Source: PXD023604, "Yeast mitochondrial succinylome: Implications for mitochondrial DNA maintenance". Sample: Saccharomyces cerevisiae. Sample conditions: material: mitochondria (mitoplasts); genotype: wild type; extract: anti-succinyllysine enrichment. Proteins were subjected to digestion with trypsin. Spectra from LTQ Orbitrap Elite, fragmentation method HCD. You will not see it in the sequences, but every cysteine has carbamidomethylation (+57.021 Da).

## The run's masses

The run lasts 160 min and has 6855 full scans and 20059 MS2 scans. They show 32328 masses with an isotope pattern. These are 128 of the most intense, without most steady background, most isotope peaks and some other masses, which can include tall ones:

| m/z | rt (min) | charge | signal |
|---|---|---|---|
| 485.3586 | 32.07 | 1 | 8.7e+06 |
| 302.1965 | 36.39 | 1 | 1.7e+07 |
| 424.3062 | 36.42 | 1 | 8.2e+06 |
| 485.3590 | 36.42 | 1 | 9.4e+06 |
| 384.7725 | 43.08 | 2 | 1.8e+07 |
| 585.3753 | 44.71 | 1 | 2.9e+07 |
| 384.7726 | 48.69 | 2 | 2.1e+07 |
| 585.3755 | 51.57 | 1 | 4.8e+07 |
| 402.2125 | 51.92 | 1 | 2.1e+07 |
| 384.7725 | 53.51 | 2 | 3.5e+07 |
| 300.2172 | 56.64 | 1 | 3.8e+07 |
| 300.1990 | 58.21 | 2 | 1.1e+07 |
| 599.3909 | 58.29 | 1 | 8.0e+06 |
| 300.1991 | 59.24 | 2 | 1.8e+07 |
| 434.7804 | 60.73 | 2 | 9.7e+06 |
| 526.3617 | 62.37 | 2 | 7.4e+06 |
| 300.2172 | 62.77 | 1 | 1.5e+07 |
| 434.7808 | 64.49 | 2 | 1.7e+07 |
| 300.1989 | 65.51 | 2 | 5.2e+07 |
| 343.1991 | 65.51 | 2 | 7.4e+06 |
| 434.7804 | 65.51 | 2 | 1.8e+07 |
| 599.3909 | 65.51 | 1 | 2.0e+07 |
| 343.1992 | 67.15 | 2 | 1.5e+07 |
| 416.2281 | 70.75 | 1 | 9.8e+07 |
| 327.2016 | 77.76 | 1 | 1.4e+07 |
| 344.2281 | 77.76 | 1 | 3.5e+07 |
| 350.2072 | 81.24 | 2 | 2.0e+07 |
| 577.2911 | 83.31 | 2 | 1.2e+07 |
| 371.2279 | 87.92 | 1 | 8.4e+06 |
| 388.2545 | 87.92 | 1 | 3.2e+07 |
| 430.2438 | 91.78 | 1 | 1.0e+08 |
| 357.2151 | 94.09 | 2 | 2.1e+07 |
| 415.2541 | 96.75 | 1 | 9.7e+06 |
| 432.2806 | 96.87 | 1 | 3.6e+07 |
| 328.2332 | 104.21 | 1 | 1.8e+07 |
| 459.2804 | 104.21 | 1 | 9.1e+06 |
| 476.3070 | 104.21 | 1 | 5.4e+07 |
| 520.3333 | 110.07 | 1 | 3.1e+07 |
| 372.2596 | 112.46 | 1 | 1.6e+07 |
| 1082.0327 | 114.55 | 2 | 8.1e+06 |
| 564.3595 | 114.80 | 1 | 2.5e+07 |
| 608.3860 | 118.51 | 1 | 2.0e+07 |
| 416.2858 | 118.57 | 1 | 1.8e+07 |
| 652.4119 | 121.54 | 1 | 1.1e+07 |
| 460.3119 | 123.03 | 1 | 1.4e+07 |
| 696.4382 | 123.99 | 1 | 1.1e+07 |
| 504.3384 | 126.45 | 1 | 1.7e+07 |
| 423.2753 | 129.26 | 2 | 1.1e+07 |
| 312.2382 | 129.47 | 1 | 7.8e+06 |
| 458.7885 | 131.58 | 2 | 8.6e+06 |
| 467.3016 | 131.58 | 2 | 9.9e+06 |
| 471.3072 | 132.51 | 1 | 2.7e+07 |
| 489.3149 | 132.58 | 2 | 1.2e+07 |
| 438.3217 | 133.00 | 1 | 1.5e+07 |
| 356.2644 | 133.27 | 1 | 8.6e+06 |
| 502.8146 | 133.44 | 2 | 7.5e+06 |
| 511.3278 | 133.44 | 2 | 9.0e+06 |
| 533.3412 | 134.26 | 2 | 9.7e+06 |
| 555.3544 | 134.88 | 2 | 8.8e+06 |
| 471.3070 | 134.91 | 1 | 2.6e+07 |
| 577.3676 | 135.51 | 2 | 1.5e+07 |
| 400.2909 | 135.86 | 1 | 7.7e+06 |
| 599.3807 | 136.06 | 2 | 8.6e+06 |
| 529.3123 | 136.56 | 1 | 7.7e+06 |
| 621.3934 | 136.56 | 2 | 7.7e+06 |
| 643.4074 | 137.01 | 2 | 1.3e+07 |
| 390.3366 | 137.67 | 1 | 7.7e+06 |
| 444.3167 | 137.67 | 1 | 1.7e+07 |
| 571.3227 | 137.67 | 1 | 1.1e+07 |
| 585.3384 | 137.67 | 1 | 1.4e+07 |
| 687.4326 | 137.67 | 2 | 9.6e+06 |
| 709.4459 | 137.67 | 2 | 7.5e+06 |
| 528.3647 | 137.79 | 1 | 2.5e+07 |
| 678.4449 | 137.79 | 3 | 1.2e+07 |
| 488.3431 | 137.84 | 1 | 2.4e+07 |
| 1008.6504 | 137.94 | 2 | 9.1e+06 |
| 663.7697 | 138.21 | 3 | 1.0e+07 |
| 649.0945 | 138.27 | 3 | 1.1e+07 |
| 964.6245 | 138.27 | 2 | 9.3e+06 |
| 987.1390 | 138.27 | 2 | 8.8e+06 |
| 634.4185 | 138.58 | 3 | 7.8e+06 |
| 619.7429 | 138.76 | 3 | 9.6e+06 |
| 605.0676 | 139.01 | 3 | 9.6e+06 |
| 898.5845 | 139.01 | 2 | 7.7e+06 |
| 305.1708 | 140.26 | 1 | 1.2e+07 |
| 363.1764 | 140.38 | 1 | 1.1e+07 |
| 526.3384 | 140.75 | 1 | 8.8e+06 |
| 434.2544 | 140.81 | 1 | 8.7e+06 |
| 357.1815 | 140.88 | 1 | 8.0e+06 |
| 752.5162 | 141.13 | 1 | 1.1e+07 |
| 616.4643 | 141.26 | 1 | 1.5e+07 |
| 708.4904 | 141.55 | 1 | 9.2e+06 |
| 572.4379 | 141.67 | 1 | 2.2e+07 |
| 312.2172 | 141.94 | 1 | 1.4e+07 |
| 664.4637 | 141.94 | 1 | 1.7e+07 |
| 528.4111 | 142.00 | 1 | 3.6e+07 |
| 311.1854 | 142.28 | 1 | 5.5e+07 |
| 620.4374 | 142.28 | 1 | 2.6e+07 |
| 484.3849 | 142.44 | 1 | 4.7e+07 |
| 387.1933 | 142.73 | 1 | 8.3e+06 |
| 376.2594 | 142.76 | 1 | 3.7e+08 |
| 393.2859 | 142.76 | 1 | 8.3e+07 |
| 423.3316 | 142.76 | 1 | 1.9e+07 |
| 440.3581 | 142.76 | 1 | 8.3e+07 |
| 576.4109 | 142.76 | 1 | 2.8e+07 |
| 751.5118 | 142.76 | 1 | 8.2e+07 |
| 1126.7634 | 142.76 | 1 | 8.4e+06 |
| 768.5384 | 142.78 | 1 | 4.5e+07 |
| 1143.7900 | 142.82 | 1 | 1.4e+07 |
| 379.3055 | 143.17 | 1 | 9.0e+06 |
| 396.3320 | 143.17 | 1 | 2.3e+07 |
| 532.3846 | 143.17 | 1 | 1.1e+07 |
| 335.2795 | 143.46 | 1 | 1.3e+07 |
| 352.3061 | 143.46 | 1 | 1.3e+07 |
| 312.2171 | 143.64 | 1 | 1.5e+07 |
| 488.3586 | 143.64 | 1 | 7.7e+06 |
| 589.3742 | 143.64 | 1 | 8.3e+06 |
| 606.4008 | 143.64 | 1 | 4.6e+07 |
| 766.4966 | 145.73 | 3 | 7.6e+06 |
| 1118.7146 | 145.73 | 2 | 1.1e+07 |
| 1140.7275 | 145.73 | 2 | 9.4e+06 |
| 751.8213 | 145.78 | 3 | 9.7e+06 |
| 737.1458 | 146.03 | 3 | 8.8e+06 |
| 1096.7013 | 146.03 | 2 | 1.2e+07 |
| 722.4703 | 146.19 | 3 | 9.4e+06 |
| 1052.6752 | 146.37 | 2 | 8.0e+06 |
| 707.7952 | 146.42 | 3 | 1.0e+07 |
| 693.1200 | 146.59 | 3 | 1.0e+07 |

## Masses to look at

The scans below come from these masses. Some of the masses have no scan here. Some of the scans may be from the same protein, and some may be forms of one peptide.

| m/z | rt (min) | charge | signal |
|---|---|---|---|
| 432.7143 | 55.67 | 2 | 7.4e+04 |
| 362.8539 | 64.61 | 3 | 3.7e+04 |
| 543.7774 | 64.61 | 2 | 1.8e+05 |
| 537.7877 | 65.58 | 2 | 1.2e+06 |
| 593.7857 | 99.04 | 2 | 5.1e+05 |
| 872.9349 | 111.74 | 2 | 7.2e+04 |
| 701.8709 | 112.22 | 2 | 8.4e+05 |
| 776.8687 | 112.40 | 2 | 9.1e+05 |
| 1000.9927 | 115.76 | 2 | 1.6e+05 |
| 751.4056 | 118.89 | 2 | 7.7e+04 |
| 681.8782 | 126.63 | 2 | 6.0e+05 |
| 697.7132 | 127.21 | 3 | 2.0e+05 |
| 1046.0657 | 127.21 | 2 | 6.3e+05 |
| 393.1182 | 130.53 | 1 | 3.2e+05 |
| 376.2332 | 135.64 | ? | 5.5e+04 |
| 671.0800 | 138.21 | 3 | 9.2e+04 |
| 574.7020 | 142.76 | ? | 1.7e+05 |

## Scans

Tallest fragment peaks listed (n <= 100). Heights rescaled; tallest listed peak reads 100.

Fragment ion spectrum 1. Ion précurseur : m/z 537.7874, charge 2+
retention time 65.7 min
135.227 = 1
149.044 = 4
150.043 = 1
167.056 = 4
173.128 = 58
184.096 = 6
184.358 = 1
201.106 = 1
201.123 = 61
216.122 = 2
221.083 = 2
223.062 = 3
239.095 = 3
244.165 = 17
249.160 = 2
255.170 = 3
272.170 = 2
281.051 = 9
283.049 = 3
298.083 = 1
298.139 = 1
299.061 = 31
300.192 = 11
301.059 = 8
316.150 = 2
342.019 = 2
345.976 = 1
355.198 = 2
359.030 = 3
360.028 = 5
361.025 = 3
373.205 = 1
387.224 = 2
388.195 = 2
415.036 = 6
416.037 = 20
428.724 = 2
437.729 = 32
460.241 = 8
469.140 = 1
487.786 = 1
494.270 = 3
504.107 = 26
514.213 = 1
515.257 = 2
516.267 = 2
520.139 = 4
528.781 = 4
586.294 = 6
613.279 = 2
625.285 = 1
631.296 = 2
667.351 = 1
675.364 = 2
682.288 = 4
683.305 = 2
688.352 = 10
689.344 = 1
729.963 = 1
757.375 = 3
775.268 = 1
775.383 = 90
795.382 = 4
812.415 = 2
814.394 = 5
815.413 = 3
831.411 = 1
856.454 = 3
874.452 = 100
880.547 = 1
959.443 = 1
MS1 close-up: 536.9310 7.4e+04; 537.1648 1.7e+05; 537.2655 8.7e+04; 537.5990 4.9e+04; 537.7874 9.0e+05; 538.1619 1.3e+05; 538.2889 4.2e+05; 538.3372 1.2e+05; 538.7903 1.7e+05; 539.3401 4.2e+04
Annotated peaks:
  173.128 a2
  201.123 b2
  244.165 y2
  298.139 int(SK[+100.0160]-18)
  300.192 b3
  316.150 int(SK[+100.0160])
  355.198 y3-18
  373.205 y3
  387.224 b4
  388.195 y6^2
  428.724 y7-18^2
  437.729 y7^2
  460.241 y4
  494.270 y8^2
  528.781 prec-18^2
  688.352 y5
  757.375 y6-18
  775.383 y6
  831.411 b7
  874.452 y7
Best hit: SLVSK[+100.0160]SEPK
Reliability: secure, 99%
Protein: Cytochrome b-c1 complex subunit 2, mitochondrial (QCR2, P07257)

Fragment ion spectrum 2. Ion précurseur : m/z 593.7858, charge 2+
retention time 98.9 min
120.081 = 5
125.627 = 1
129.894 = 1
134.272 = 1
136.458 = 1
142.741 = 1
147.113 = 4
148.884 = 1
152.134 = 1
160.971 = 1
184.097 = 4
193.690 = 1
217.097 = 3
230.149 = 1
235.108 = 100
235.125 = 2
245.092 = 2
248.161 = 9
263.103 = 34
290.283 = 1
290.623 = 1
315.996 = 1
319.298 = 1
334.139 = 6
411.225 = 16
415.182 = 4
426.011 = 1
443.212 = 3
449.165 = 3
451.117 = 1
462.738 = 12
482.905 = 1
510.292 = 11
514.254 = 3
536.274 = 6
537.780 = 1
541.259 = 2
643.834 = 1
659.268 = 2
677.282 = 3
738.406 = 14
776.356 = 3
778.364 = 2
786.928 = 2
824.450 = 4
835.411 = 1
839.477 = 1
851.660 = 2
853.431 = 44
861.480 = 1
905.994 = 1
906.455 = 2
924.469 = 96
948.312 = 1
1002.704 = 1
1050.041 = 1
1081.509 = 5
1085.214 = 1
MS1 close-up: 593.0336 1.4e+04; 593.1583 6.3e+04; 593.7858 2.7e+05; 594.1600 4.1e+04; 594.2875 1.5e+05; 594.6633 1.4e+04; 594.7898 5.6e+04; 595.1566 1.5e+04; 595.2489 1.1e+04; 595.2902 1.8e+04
Annotated peaks:
  120.081 imm(F)
  147.113 y1
  230.149 y2-18
  235.108 a2
  245.092 b2-18
  248.161 y2
  263.103 b2
  334.139 b3
  411.225 y3
  415.182 int(ADK[+100.0160])
  443.212 int(DK[+100.0160]V)
  449.165 b4
  462.738 y7^2
  510.292 y4
  514.254 int(ADK[+100.0160]V)
  536.274 y8^2
  659.268 b5-18
  677.282 b5
  738.406 y5
  853.431 y6
  906.455 y7-18
  924.469 y7
Best hit: DFADK[+100.0160]VYTK
Reliability: secure, 99%
Protein: Cytochrome b-c1 complex subunit 2, mitochondrial (QCR2, P07257)

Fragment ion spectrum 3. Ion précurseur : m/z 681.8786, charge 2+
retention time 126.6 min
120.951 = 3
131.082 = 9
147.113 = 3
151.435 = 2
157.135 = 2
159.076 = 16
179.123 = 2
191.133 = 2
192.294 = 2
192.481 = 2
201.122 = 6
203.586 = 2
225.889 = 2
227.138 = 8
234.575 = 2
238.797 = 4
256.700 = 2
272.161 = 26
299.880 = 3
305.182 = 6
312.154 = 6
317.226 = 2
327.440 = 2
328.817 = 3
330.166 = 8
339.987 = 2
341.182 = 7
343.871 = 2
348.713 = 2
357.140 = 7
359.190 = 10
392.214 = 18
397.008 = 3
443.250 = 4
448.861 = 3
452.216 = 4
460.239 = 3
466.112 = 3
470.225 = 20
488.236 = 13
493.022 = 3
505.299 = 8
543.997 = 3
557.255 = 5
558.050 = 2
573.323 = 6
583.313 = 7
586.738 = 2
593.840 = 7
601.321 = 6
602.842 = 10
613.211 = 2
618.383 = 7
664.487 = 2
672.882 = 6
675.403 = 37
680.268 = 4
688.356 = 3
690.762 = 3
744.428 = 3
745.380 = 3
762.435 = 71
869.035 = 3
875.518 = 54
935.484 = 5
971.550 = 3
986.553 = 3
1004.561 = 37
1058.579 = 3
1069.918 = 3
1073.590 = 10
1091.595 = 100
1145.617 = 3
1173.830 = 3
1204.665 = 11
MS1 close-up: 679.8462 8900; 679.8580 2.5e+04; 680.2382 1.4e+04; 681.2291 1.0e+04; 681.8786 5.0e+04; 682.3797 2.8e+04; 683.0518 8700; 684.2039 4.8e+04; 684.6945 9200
Annotated peaks:
  131.082 a2
  147.113 y1
  159.076 b2
  201.122 y2-17
  272.161 b3
  305.182 y3
  312.154 int(LSE-18)
  330.166 int(LSE)
  341.182 b4-18
  359.190 b4
  392.214 y4
  443.250 int(LSEL)
  460.239 a5
  470.225 b5-18
  488.236 b5
  505.299 y5
  573.323 a6
  583.313 b6-18
  593.840 y12-18^2
  601.321 b6
  602.842 y12^2
  618.383 y6
  675.403 y7
  688.356 b7
  744.428 y8-18
  745.380 b8
  762.435 y8
  875.518 y9
  971.550 b10
  986.553 y10-18
  1004.561 y10
  1058.579 b11
  1073.590 y11-18
  1091.595 y11
  1145.617 b12
Best hit: SALSELSGLISSAK
Reliability: secure, 99%
Protein: Cytochrome b-c1 complex subunit 2, mitochondrial (QCR2, P07257)

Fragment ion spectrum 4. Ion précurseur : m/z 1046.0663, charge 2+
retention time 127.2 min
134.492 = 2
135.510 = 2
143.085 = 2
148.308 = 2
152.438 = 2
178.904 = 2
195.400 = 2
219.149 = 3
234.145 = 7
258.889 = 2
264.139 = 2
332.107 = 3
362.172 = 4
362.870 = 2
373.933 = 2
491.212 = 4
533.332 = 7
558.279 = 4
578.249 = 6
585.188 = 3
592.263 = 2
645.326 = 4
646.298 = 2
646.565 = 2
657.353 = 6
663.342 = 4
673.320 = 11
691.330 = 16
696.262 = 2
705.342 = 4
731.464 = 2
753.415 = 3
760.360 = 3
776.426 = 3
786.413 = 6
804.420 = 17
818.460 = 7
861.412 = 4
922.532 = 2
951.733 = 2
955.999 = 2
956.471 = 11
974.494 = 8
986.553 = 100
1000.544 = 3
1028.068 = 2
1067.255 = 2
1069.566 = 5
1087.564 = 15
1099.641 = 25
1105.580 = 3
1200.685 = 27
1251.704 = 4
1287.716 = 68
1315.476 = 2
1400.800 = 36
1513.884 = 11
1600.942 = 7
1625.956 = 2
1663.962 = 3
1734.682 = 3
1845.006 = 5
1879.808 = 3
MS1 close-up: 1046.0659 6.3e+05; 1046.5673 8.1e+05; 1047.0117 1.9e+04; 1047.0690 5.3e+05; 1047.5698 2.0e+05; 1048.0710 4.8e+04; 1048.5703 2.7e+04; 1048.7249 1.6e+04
Annotated peaks:
  219.149 a2
  234.145 y2
  332.107 int(DES)
  362.172 b3
  491.212 b4
  533.332 y5
  578.249 b5
  673.320 b6-18
  691.330 b6
  786.413 b7-18
  804.420 b7
  818.460 y7
  974.494 b9-18
  986.553 y9
  1087.564 b10-18
  1099.641 y10
  1105.580 b10
  1200.685 y11
  1287.716 y12
  1400.800 y13
  1513.884 y14
  1845.006 y17
Best hit: FVDESLLSTLPAGK[+100.0160]SLVSK
Reliability: secure, 99%
Protein: Cytochrome b-c1 complex subunit 2, mitochondrial (QCR2, P07257)

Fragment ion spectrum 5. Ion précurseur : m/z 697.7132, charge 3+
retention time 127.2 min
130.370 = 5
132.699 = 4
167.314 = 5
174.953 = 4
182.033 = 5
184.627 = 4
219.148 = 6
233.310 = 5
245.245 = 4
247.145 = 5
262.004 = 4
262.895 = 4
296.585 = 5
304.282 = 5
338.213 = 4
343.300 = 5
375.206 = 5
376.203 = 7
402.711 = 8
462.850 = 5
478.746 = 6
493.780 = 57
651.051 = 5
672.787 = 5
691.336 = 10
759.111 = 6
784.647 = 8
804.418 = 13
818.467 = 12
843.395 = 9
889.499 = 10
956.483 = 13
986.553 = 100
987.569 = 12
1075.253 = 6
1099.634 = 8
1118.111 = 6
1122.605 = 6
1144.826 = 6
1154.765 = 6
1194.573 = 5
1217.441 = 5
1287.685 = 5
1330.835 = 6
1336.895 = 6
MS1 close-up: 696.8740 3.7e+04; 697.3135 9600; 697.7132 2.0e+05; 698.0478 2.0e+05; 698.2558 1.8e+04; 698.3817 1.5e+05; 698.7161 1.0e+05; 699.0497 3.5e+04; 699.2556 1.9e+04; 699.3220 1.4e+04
Same neutral mass as scan 4, in a different charge state and at about the same time. A modification may sit on another residue here, which would move the fragments between the two sites. Shared peaks include that scan's b6, b7, y7, y9 and y10.
Annotated peaks:
  219.148 a2
  247.145 b2
  493.780 y9^2
  691.336 b6
  804.418 b7
  818.467 y7
  889.499 y8
  986.553 y9
  1099.634 y10
Best hit: FVDESLLSTLPAGKSLVSK[+100.0160]
Reliability: favoured, 70%
Competing matches: FVDESLLSTLPAGK[+100.0160]SLVSK (outside chance, 20%)
Same sequence; the site is what is uncertain.
Protein: Cytochrome b-c1 complex subunit 2, mitochondrial (QCR2, P07257)

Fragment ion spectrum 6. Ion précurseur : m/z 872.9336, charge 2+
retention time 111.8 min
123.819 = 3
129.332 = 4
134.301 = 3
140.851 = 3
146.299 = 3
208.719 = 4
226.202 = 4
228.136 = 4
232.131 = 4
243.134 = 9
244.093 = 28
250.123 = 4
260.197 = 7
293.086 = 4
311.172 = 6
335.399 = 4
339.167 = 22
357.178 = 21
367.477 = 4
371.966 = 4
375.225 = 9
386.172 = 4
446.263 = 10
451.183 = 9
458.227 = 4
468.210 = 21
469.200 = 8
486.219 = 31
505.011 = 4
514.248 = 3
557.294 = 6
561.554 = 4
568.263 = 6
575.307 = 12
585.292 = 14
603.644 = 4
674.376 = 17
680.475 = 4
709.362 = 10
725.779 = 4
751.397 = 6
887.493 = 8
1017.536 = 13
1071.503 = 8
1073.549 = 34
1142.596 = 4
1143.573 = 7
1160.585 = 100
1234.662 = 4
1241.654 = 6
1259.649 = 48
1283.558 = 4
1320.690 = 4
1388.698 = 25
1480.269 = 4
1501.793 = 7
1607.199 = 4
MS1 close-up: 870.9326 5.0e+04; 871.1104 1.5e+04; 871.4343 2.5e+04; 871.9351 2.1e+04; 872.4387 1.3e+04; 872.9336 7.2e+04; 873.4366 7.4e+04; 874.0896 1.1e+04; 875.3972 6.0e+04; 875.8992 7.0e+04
Annotated peaks:
  228.136 int(NL)
  243.134 int(LE)
  244.093 b2
  260.197 y2
  339.167 b3-18
  357.178 b3
  375.225 y3
  446.263 y4
  458.227 a4
  468.210 b4-18
  469.200 b4-17
  486.219 b4
  557.294 y5-18
  568.263 b5-17
  575.307 y5
  585.292 b5
  674.376 y6
  751.397 y14^2
  887.493 y8
  1071.503 b10
  1073.549 y10
  1143.573 y11-17
  1160.585 y11
  1241.654 y12-18
  1259.649 y12
  1388.698 y13
  1501.793 y14
Best hit: ENLEVSGENVVEADLK
Reliability: secure, 99%
Protein: Cytochrome b-c1 complex subunit 2, mitochondrial (QCR2, P07257)

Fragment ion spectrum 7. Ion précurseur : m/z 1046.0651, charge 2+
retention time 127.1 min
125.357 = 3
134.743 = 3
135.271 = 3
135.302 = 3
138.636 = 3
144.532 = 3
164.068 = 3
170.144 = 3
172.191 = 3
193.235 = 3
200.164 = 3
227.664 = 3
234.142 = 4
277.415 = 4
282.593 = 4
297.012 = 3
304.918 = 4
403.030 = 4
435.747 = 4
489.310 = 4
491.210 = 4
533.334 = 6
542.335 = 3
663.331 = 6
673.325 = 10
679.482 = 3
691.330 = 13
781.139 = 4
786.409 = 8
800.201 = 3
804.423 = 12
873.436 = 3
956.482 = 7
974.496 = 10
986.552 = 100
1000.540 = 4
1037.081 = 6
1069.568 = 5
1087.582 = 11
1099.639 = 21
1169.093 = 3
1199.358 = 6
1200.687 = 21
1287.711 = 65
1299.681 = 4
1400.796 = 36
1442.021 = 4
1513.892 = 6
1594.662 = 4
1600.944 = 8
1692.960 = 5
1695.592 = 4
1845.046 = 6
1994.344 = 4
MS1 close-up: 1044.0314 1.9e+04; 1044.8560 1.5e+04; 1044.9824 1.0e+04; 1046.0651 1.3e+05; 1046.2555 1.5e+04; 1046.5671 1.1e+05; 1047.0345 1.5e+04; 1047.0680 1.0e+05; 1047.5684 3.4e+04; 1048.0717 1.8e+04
The same precursor as scan 4 and at about the same time. Shared peaks include that scan's y2, y5, y9, y10, y11, y12, y13 and y14.
Annotated peaks:
  234.142 y2
  491.210 b4
  533.334 y5
  673.325 b6-18
  691.330 b6
  786.409 b7-18
  804.423 b7
  873.436 b8-18
  974.496 b9-18
  986.552 y9
  1087.582 b10-18
  1099.639 y10
  1200.687 y11
  1287.711 y12
  1400.796 y13
  1513.892 y14
  1600.944 y15
Best hit: FVDESLLSTLPAGK[+100.0160]SLVSK
Reliability: secure, 99%
Protein: Cytochrome b-c1 complex subunit 2, mitochondrial (QCR2, P07257)

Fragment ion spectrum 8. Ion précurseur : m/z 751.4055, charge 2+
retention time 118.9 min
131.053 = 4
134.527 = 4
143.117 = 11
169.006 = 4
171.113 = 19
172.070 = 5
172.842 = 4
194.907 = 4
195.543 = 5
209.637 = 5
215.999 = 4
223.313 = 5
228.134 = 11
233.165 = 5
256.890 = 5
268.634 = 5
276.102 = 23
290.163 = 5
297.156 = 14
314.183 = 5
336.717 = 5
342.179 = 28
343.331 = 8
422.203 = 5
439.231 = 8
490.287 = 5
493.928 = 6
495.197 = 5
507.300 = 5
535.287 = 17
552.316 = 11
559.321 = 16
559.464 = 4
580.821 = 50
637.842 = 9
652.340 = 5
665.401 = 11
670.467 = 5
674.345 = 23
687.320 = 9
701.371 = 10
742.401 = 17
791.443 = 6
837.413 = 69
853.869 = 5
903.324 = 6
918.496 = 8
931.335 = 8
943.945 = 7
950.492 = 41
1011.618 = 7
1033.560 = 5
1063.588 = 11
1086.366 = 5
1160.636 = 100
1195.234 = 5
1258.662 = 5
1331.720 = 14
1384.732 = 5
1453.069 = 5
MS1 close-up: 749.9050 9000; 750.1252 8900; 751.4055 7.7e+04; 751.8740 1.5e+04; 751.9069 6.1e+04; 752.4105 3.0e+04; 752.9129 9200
Annotated peaks:
  143.117 a2
  171.113 b2
  172.070 int(GN)
  228.134 b3
  314.183 a4
  342.179 b4
  422.203 b5-17
  439.231 b5
  535.287 b6-17
  552.316 b6
  559.321 y5
  580.821 y10^2
  637.842 y11^2
  665.401 b7
  674.345 y6
  742.401 prec-18^2
  837.413 y7
  950.492 y8
  1063.588 y9
  1160.636 y10
  1384.732 b13
Best hit: GLGNPLLYDGVERV
Reliability: secure, 99%
Protein: Cytochrome b-c1 complex subunit 2, mitochondrial (QCR2, P07257)

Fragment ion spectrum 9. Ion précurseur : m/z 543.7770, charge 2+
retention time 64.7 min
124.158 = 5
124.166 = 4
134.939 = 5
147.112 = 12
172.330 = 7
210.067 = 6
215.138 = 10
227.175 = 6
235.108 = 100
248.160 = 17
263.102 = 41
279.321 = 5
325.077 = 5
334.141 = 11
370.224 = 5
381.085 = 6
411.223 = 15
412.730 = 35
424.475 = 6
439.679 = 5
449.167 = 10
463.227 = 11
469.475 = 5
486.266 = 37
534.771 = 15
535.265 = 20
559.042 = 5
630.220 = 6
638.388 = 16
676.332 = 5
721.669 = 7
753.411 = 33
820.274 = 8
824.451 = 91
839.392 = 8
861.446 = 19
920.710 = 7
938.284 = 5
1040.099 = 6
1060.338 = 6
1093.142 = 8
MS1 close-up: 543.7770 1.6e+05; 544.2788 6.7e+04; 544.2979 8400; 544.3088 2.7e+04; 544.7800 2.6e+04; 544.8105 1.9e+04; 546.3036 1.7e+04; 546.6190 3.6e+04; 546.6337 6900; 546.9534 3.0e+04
Compared with scan 2, the neutral mass is about 100.02 Da lighter. Shared peaks include that scan's b2, b3, b4, y1, y2 and y3. Shifted by that mass, divided by the ion's charge: that scan's y5 to 638.388, y6 to 753.411, y7 to 824.451, y7^2 to 412.730, y8^2 to 486.266.
Annotated peaks:
  147.112 y1
  235.108 a2
  248.160 y2
  263.102 b2
  334.141 b3
  411.223 y3
  412.730 y7^2
  449.167 b4
  486.266 y8^2
  534.771 prec-18^2
  535.265 prec-17^2
  638.388 y5
  676.332 b6
  753.411 y6
  824.451 y7
  839.392 b7
Best hit: DFADKVYTK
Reliability: secure, 99%
Protein: Cytochrome b-c1 complex subunit 2, mitochondrial (QCR2, P07257)

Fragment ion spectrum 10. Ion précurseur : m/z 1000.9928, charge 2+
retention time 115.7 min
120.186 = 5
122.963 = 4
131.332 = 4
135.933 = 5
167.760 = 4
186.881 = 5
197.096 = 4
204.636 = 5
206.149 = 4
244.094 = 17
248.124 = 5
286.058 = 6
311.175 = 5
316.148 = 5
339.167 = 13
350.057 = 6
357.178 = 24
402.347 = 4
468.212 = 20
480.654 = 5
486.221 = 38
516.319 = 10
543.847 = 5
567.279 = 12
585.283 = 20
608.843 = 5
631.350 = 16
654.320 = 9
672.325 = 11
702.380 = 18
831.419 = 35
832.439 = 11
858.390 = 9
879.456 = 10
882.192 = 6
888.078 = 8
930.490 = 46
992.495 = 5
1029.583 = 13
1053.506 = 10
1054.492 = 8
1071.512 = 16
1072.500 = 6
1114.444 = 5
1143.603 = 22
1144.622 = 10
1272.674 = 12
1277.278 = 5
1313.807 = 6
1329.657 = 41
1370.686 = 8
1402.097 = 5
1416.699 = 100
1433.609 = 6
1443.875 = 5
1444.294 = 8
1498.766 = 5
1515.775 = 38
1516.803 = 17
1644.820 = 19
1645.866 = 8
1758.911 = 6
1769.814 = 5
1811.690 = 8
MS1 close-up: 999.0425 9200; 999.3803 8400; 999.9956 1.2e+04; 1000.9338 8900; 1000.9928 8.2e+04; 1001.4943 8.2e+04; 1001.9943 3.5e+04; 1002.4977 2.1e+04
Compared with scan 6, the neutral mass is about 256.12 Da heavier. Recurring here: that scan's b2, b3, b4, b5 and b10. Shifted by that mass: scan 6's y2 to 516.319 (y3 here), y3 to 631.350 (y4 here), y4 to 702.380 (y5 here), y5 to 831.419 (y6 here), y6 to 930.490 (y7 here).
Annotated peaks:
  244.094 b2
  339.167 b3-18
  357.178 b3
  468.212 b4-18
  486.221 b4
  516.319 y3
  567.279 b5-18
  585.283 b5
  631.350 y4
  654.320 b6-18
  672.325 b6
  702.380 y5
  831.419 y6
  858.390 b8
  879.456 y15^2
  930.490 y7
  992.495 prec-17^2
  1071.512 b10
  1143.603 y9
  1329.657 y11
  1416.699 y12
  1498.766 y13-17
  1515.775 y13
  1644.820 y14
Best hit: ENLEVSGENVVEADLK[+100.0160]R
Reliability: secure, 99%
Protein: Cytochrome b-c1 complex subunit 2, mitochondrial (QCR2, P07257)

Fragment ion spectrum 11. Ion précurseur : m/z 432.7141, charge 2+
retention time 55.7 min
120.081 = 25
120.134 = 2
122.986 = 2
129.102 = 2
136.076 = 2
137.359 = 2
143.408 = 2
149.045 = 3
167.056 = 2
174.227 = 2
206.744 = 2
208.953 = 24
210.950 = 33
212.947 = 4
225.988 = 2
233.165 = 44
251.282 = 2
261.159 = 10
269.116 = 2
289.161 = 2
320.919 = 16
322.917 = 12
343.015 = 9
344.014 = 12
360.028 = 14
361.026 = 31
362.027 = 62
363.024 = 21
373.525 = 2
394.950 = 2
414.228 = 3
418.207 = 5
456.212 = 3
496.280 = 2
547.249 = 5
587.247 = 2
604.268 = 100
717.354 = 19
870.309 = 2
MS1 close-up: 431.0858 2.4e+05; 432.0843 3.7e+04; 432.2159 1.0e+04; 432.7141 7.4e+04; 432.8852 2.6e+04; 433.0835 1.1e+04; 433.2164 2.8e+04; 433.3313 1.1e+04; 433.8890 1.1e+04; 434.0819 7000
Annotated peaks:
  120.081 imm(F)
  233.165 a2
  261.159 b2
  289.161 y2
  418.207 y3
  547.249 y4
  587.247 y5-17
  604.268 y5
  717.354 y6
Best hit: FLGEENR
Reliability: secure, 99%
Protein: Cytochrome b-c1 complex subunit 2, mitochondrial (QCR2, P07257)

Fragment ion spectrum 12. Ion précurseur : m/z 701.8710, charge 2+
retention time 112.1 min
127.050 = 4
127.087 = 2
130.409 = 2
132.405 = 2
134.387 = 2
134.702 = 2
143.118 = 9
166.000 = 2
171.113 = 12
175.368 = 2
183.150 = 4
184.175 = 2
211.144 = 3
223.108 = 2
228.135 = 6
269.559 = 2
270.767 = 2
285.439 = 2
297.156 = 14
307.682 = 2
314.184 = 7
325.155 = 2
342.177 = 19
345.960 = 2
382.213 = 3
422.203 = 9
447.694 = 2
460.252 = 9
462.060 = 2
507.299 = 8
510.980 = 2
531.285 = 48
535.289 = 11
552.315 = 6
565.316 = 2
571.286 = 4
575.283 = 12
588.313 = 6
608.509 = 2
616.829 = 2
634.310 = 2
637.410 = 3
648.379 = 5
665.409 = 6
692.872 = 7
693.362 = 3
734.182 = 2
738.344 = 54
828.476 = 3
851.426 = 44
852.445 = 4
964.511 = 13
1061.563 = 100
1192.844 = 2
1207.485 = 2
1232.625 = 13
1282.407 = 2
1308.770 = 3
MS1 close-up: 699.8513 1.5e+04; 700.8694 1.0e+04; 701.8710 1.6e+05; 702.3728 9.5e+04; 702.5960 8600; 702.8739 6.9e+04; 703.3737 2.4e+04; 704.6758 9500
Against scan 8, this peptide measures about 99.07 Da lighter. Shared peaks include scan 8's b2, b3, b4 and b6. Shifted by that mass: scan 8's y5 to 460.252 (y4 here), y6 to 575.283 (y5 here), y7 to 738.344 (y6 here), y8 to 851.426 (y7 here), y9 to 964.511 (y8 here).
Annotated peaks:
  143.118 a2
  171.113 b2
  183.150 int(PL-28)
  211.144 int(PL)
  228.135 b3
  314.184 a4
  325.155 b4-17
  342.177 b4
  422.203 b5-17
  460.252 y4
  531.285 y9^2
  535.289 b6-17
  552.315 b6
  575.283 y5
  588.313 y10^2
  648.379 b7-17
  692.872 prec-18^2
  693.362 prec-17^2
  738.344 y6
  851.426 y7
  964.511 y8
  1061.563 y9
  1232.625 y11
Best hit: GLGNPLLYDGVER
Reliability: secure, 99%
Protein: Cytochrome b-c1 complex subunit 2, mitochondrial (QCR2, P07257)

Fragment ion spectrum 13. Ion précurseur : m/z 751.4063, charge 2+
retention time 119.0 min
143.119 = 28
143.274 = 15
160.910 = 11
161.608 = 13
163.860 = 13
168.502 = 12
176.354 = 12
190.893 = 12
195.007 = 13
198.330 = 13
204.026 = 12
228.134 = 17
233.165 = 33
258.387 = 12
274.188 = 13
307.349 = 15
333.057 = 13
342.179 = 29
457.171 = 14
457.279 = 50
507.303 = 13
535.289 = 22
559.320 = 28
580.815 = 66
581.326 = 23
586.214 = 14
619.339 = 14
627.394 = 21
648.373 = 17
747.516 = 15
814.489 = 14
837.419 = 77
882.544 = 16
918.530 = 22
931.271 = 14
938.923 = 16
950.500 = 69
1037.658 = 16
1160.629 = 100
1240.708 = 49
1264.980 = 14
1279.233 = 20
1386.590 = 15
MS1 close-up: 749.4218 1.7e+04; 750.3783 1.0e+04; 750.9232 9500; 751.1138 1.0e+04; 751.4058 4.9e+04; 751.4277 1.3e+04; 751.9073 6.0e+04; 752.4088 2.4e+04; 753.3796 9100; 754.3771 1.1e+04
The same precursor as scan 8 and at about the same time. Recurring here: that scan's b3, b4, y5, y7, y8, y10 and y10^2.
Annotated peaks:
  143.119 a2
  228.134 b3
  274.188 y2
  342.179 b4
  535.289 b6-17
  559.320 y5
  580.815 y10^2
  648.373 b7-17
  837.419 y7
  950.500 y8
  1160.629 y10
Best hit: GLGNPLLYDGVERV
Reliability: probable, 90%
Protein: Cytochrome b-c1 complex subunit 2, mitochondrial (QCR2, P07257)

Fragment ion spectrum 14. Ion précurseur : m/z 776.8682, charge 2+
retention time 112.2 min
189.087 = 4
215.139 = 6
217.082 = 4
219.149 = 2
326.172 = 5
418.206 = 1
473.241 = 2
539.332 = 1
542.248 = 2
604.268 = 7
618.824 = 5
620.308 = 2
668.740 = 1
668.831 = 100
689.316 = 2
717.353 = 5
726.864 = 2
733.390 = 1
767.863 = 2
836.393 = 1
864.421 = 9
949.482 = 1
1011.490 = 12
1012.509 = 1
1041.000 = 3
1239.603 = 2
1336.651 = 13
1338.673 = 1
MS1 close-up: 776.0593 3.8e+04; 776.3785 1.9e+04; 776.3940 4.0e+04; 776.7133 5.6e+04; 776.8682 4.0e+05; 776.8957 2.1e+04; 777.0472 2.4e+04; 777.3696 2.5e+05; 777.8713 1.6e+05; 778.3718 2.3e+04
Relative to scan 11, the neutral mass is about 688.31 Da heavier. Shared peaks include scan 11's y3, y5 and y6.
Annotated peaks:
  189.087 a2
  217.082 b2
  326.172 int(PK[+100.0160])
  418.206 y3
  473.241 int(PK[+100.0160]F)
  542.248 b4
  604.268 y5
  620.308 y9^2
  668.831 y10^2
  689.316 b5
  717.353 y6
  733.390 int(PK[+100.0160]FFL)
  767.863 prec-18^2
  836.393 b6
  864.421 y7
  1011.490 y8
  1239.603 y9
  1336.651 y10
Best hit: SEPK[+100.0160]FFLGEENR
Reliability: secure, 99%
Protein: Cytochrome b-c1 complex subunit 2, mitochondrial (QCR2, P07257)

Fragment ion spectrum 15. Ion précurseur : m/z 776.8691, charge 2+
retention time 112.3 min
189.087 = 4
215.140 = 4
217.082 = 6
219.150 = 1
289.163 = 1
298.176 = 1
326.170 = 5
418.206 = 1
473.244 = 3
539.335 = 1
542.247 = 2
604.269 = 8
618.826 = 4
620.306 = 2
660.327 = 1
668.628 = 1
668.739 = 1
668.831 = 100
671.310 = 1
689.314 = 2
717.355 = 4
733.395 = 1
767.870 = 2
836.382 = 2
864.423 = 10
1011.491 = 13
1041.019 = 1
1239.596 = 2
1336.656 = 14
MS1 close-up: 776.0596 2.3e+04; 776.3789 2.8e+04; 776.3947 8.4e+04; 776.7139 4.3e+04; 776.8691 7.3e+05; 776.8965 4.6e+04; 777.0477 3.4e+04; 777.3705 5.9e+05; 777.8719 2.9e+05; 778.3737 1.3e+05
The same precursor as scan 14 and at about the same time. Recurring here: scan 14's y5, y6, y7, y8, y9, y9^2, y10 and y10^2.
Annotated peaks:
  189.087 a2
  217.082 b2
  289.163 y2
  298.176 int(PK[+100.0160]-28)
  326.170 int(PK[+100.0160])
  418.206 y3
  473.244 int(PK[+100.0160]F)
  542.247 b4
  604.269 y5
  620.306 y9^2
  668.831 y10^2
  671.310 b5-18
  689.314 b5
  717.355 y6
  733.395 int(PK[+100.0160]FFL)
  767.870 prec-18^2
  836.382 b6
  864.423 y7
  1011.491 y8
  1239.596 y9
  1336.656 y10
Best hit: SEPK[+100.0160]FFLGEENR
Reliability: secure, 99%
Protein: Cytochrome b-c1 complex subunit 2, mitochondrial (QCR2, P07257)

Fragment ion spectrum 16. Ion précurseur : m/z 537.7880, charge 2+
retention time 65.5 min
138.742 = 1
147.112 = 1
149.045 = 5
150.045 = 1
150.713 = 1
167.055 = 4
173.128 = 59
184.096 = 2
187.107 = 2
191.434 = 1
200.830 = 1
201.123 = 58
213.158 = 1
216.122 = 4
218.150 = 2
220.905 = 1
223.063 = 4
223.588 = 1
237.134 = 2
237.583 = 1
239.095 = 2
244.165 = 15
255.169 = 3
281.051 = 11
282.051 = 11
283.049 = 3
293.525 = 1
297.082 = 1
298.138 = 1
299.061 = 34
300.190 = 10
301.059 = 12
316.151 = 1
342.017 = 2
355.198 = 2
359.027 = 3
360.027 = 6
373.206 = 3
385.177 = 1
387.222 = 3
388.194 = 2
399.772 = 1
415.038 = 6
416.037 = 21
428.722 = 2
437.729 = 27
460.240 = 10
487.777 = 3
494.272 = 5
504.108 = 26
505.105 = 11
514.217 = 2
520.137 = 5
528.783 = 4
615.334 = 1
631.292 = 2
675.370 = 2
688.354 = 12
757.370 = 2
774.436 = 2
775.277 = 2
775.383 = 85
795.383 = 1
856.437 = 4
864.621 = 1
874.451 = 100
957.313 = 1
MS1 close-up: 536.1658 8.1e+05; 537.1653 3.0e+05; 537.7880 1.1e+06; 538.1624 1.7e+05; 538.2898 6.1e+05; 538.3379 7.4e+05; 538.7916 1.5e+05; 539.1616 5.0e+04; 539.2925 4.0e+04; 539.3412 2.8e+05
The same precursor as scan 1 and at about the same time. Recurring here: scan 1's y3, y4, y5, y6, y6^2, y7, y7^2 and y8^2.
Annotated peaks:
  147.112 y1
  173.128 a2
  187.107 int(VS)
  201.123 b2
  213.158 int(LV)
  244.165 y2
  298.138 int(SK[+100.0160]-18)
  300.190 b3
  316.151 int(SK[+100.0160])
  355.198 y3-18
  373.206 y3
  387.222 b4
  388.194 y6^2
  428.722 y7-18^2
  437.729 y7^2
  460.240 y4
  494.272 y8^2
  528.783 prec-18^2
  615.334 b5
  688.354 y5
  757.370 y6-18
  775.383 y6
  856.437 y7-18
  874.451 y7
Best hit: SLVSK[+100.0160]SEPK
Reliability: secure, 99%
Protein: Cytochrome b-c1 complex subunit 2, mitochondrial (QCR2, P07257)

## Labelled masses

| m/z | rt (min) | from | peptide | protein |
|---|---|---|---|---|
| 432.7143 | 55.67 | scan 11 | FLGEENR | QCR2 |
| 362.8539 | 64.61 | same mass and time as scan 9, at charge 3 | DFADKVYTK | QCR2 |
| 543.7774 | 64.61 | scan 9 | DFADKVYTK | QCR2 |
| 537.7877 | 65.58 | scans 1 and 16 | SLVSK[+100.0160]SEPK | QCR2 |
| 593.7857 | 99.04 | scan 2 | DFADK[+100.0160]VYTK | QCR2 |
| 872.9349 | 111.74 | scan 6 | ENLEVSGENVVEADLK | QCR2 |
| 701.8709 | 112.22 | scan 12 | GLGNPLLYDGVER | QCR2 |
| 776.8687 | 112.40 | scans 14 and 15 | SEPK[+100.0160]FFLGEENR | QCR2 |
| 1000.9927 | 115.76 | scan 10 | ENLEVSGENVVEADLK[+100.0160]R | QCR2 |
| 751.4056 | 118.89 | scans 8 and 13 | GLGNPLLYDGVERV | QCR2 |
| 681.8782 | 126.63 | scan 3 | SALSELSGLISSAK | QCR2 |
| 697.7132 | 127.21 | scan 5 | FVDESLLSTLPAGKSLVSK[+100.0160] (site uncertain) | QCR2 |
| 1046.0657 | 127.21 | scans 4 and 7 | FVDESLLSTLPAGK[+100.0160]SLVSK | QCR2 |
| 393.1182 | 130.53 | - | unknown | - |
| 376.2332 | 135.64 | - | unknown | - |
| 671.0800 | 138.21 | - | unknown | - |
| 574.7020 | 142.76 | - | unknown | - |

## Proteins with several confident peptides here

- Scans 1, 2, 3, 4, 5, 6, 7, 8, 9, 10, 11, 12, 13, 14, 15 and 16: 10 peptides of Cytochrome b-c1 complex subunit 2, mitochondrial (QCR2, P07257). These scans cover residues 154-167, 174-230 and 262-275 of its 368 residues.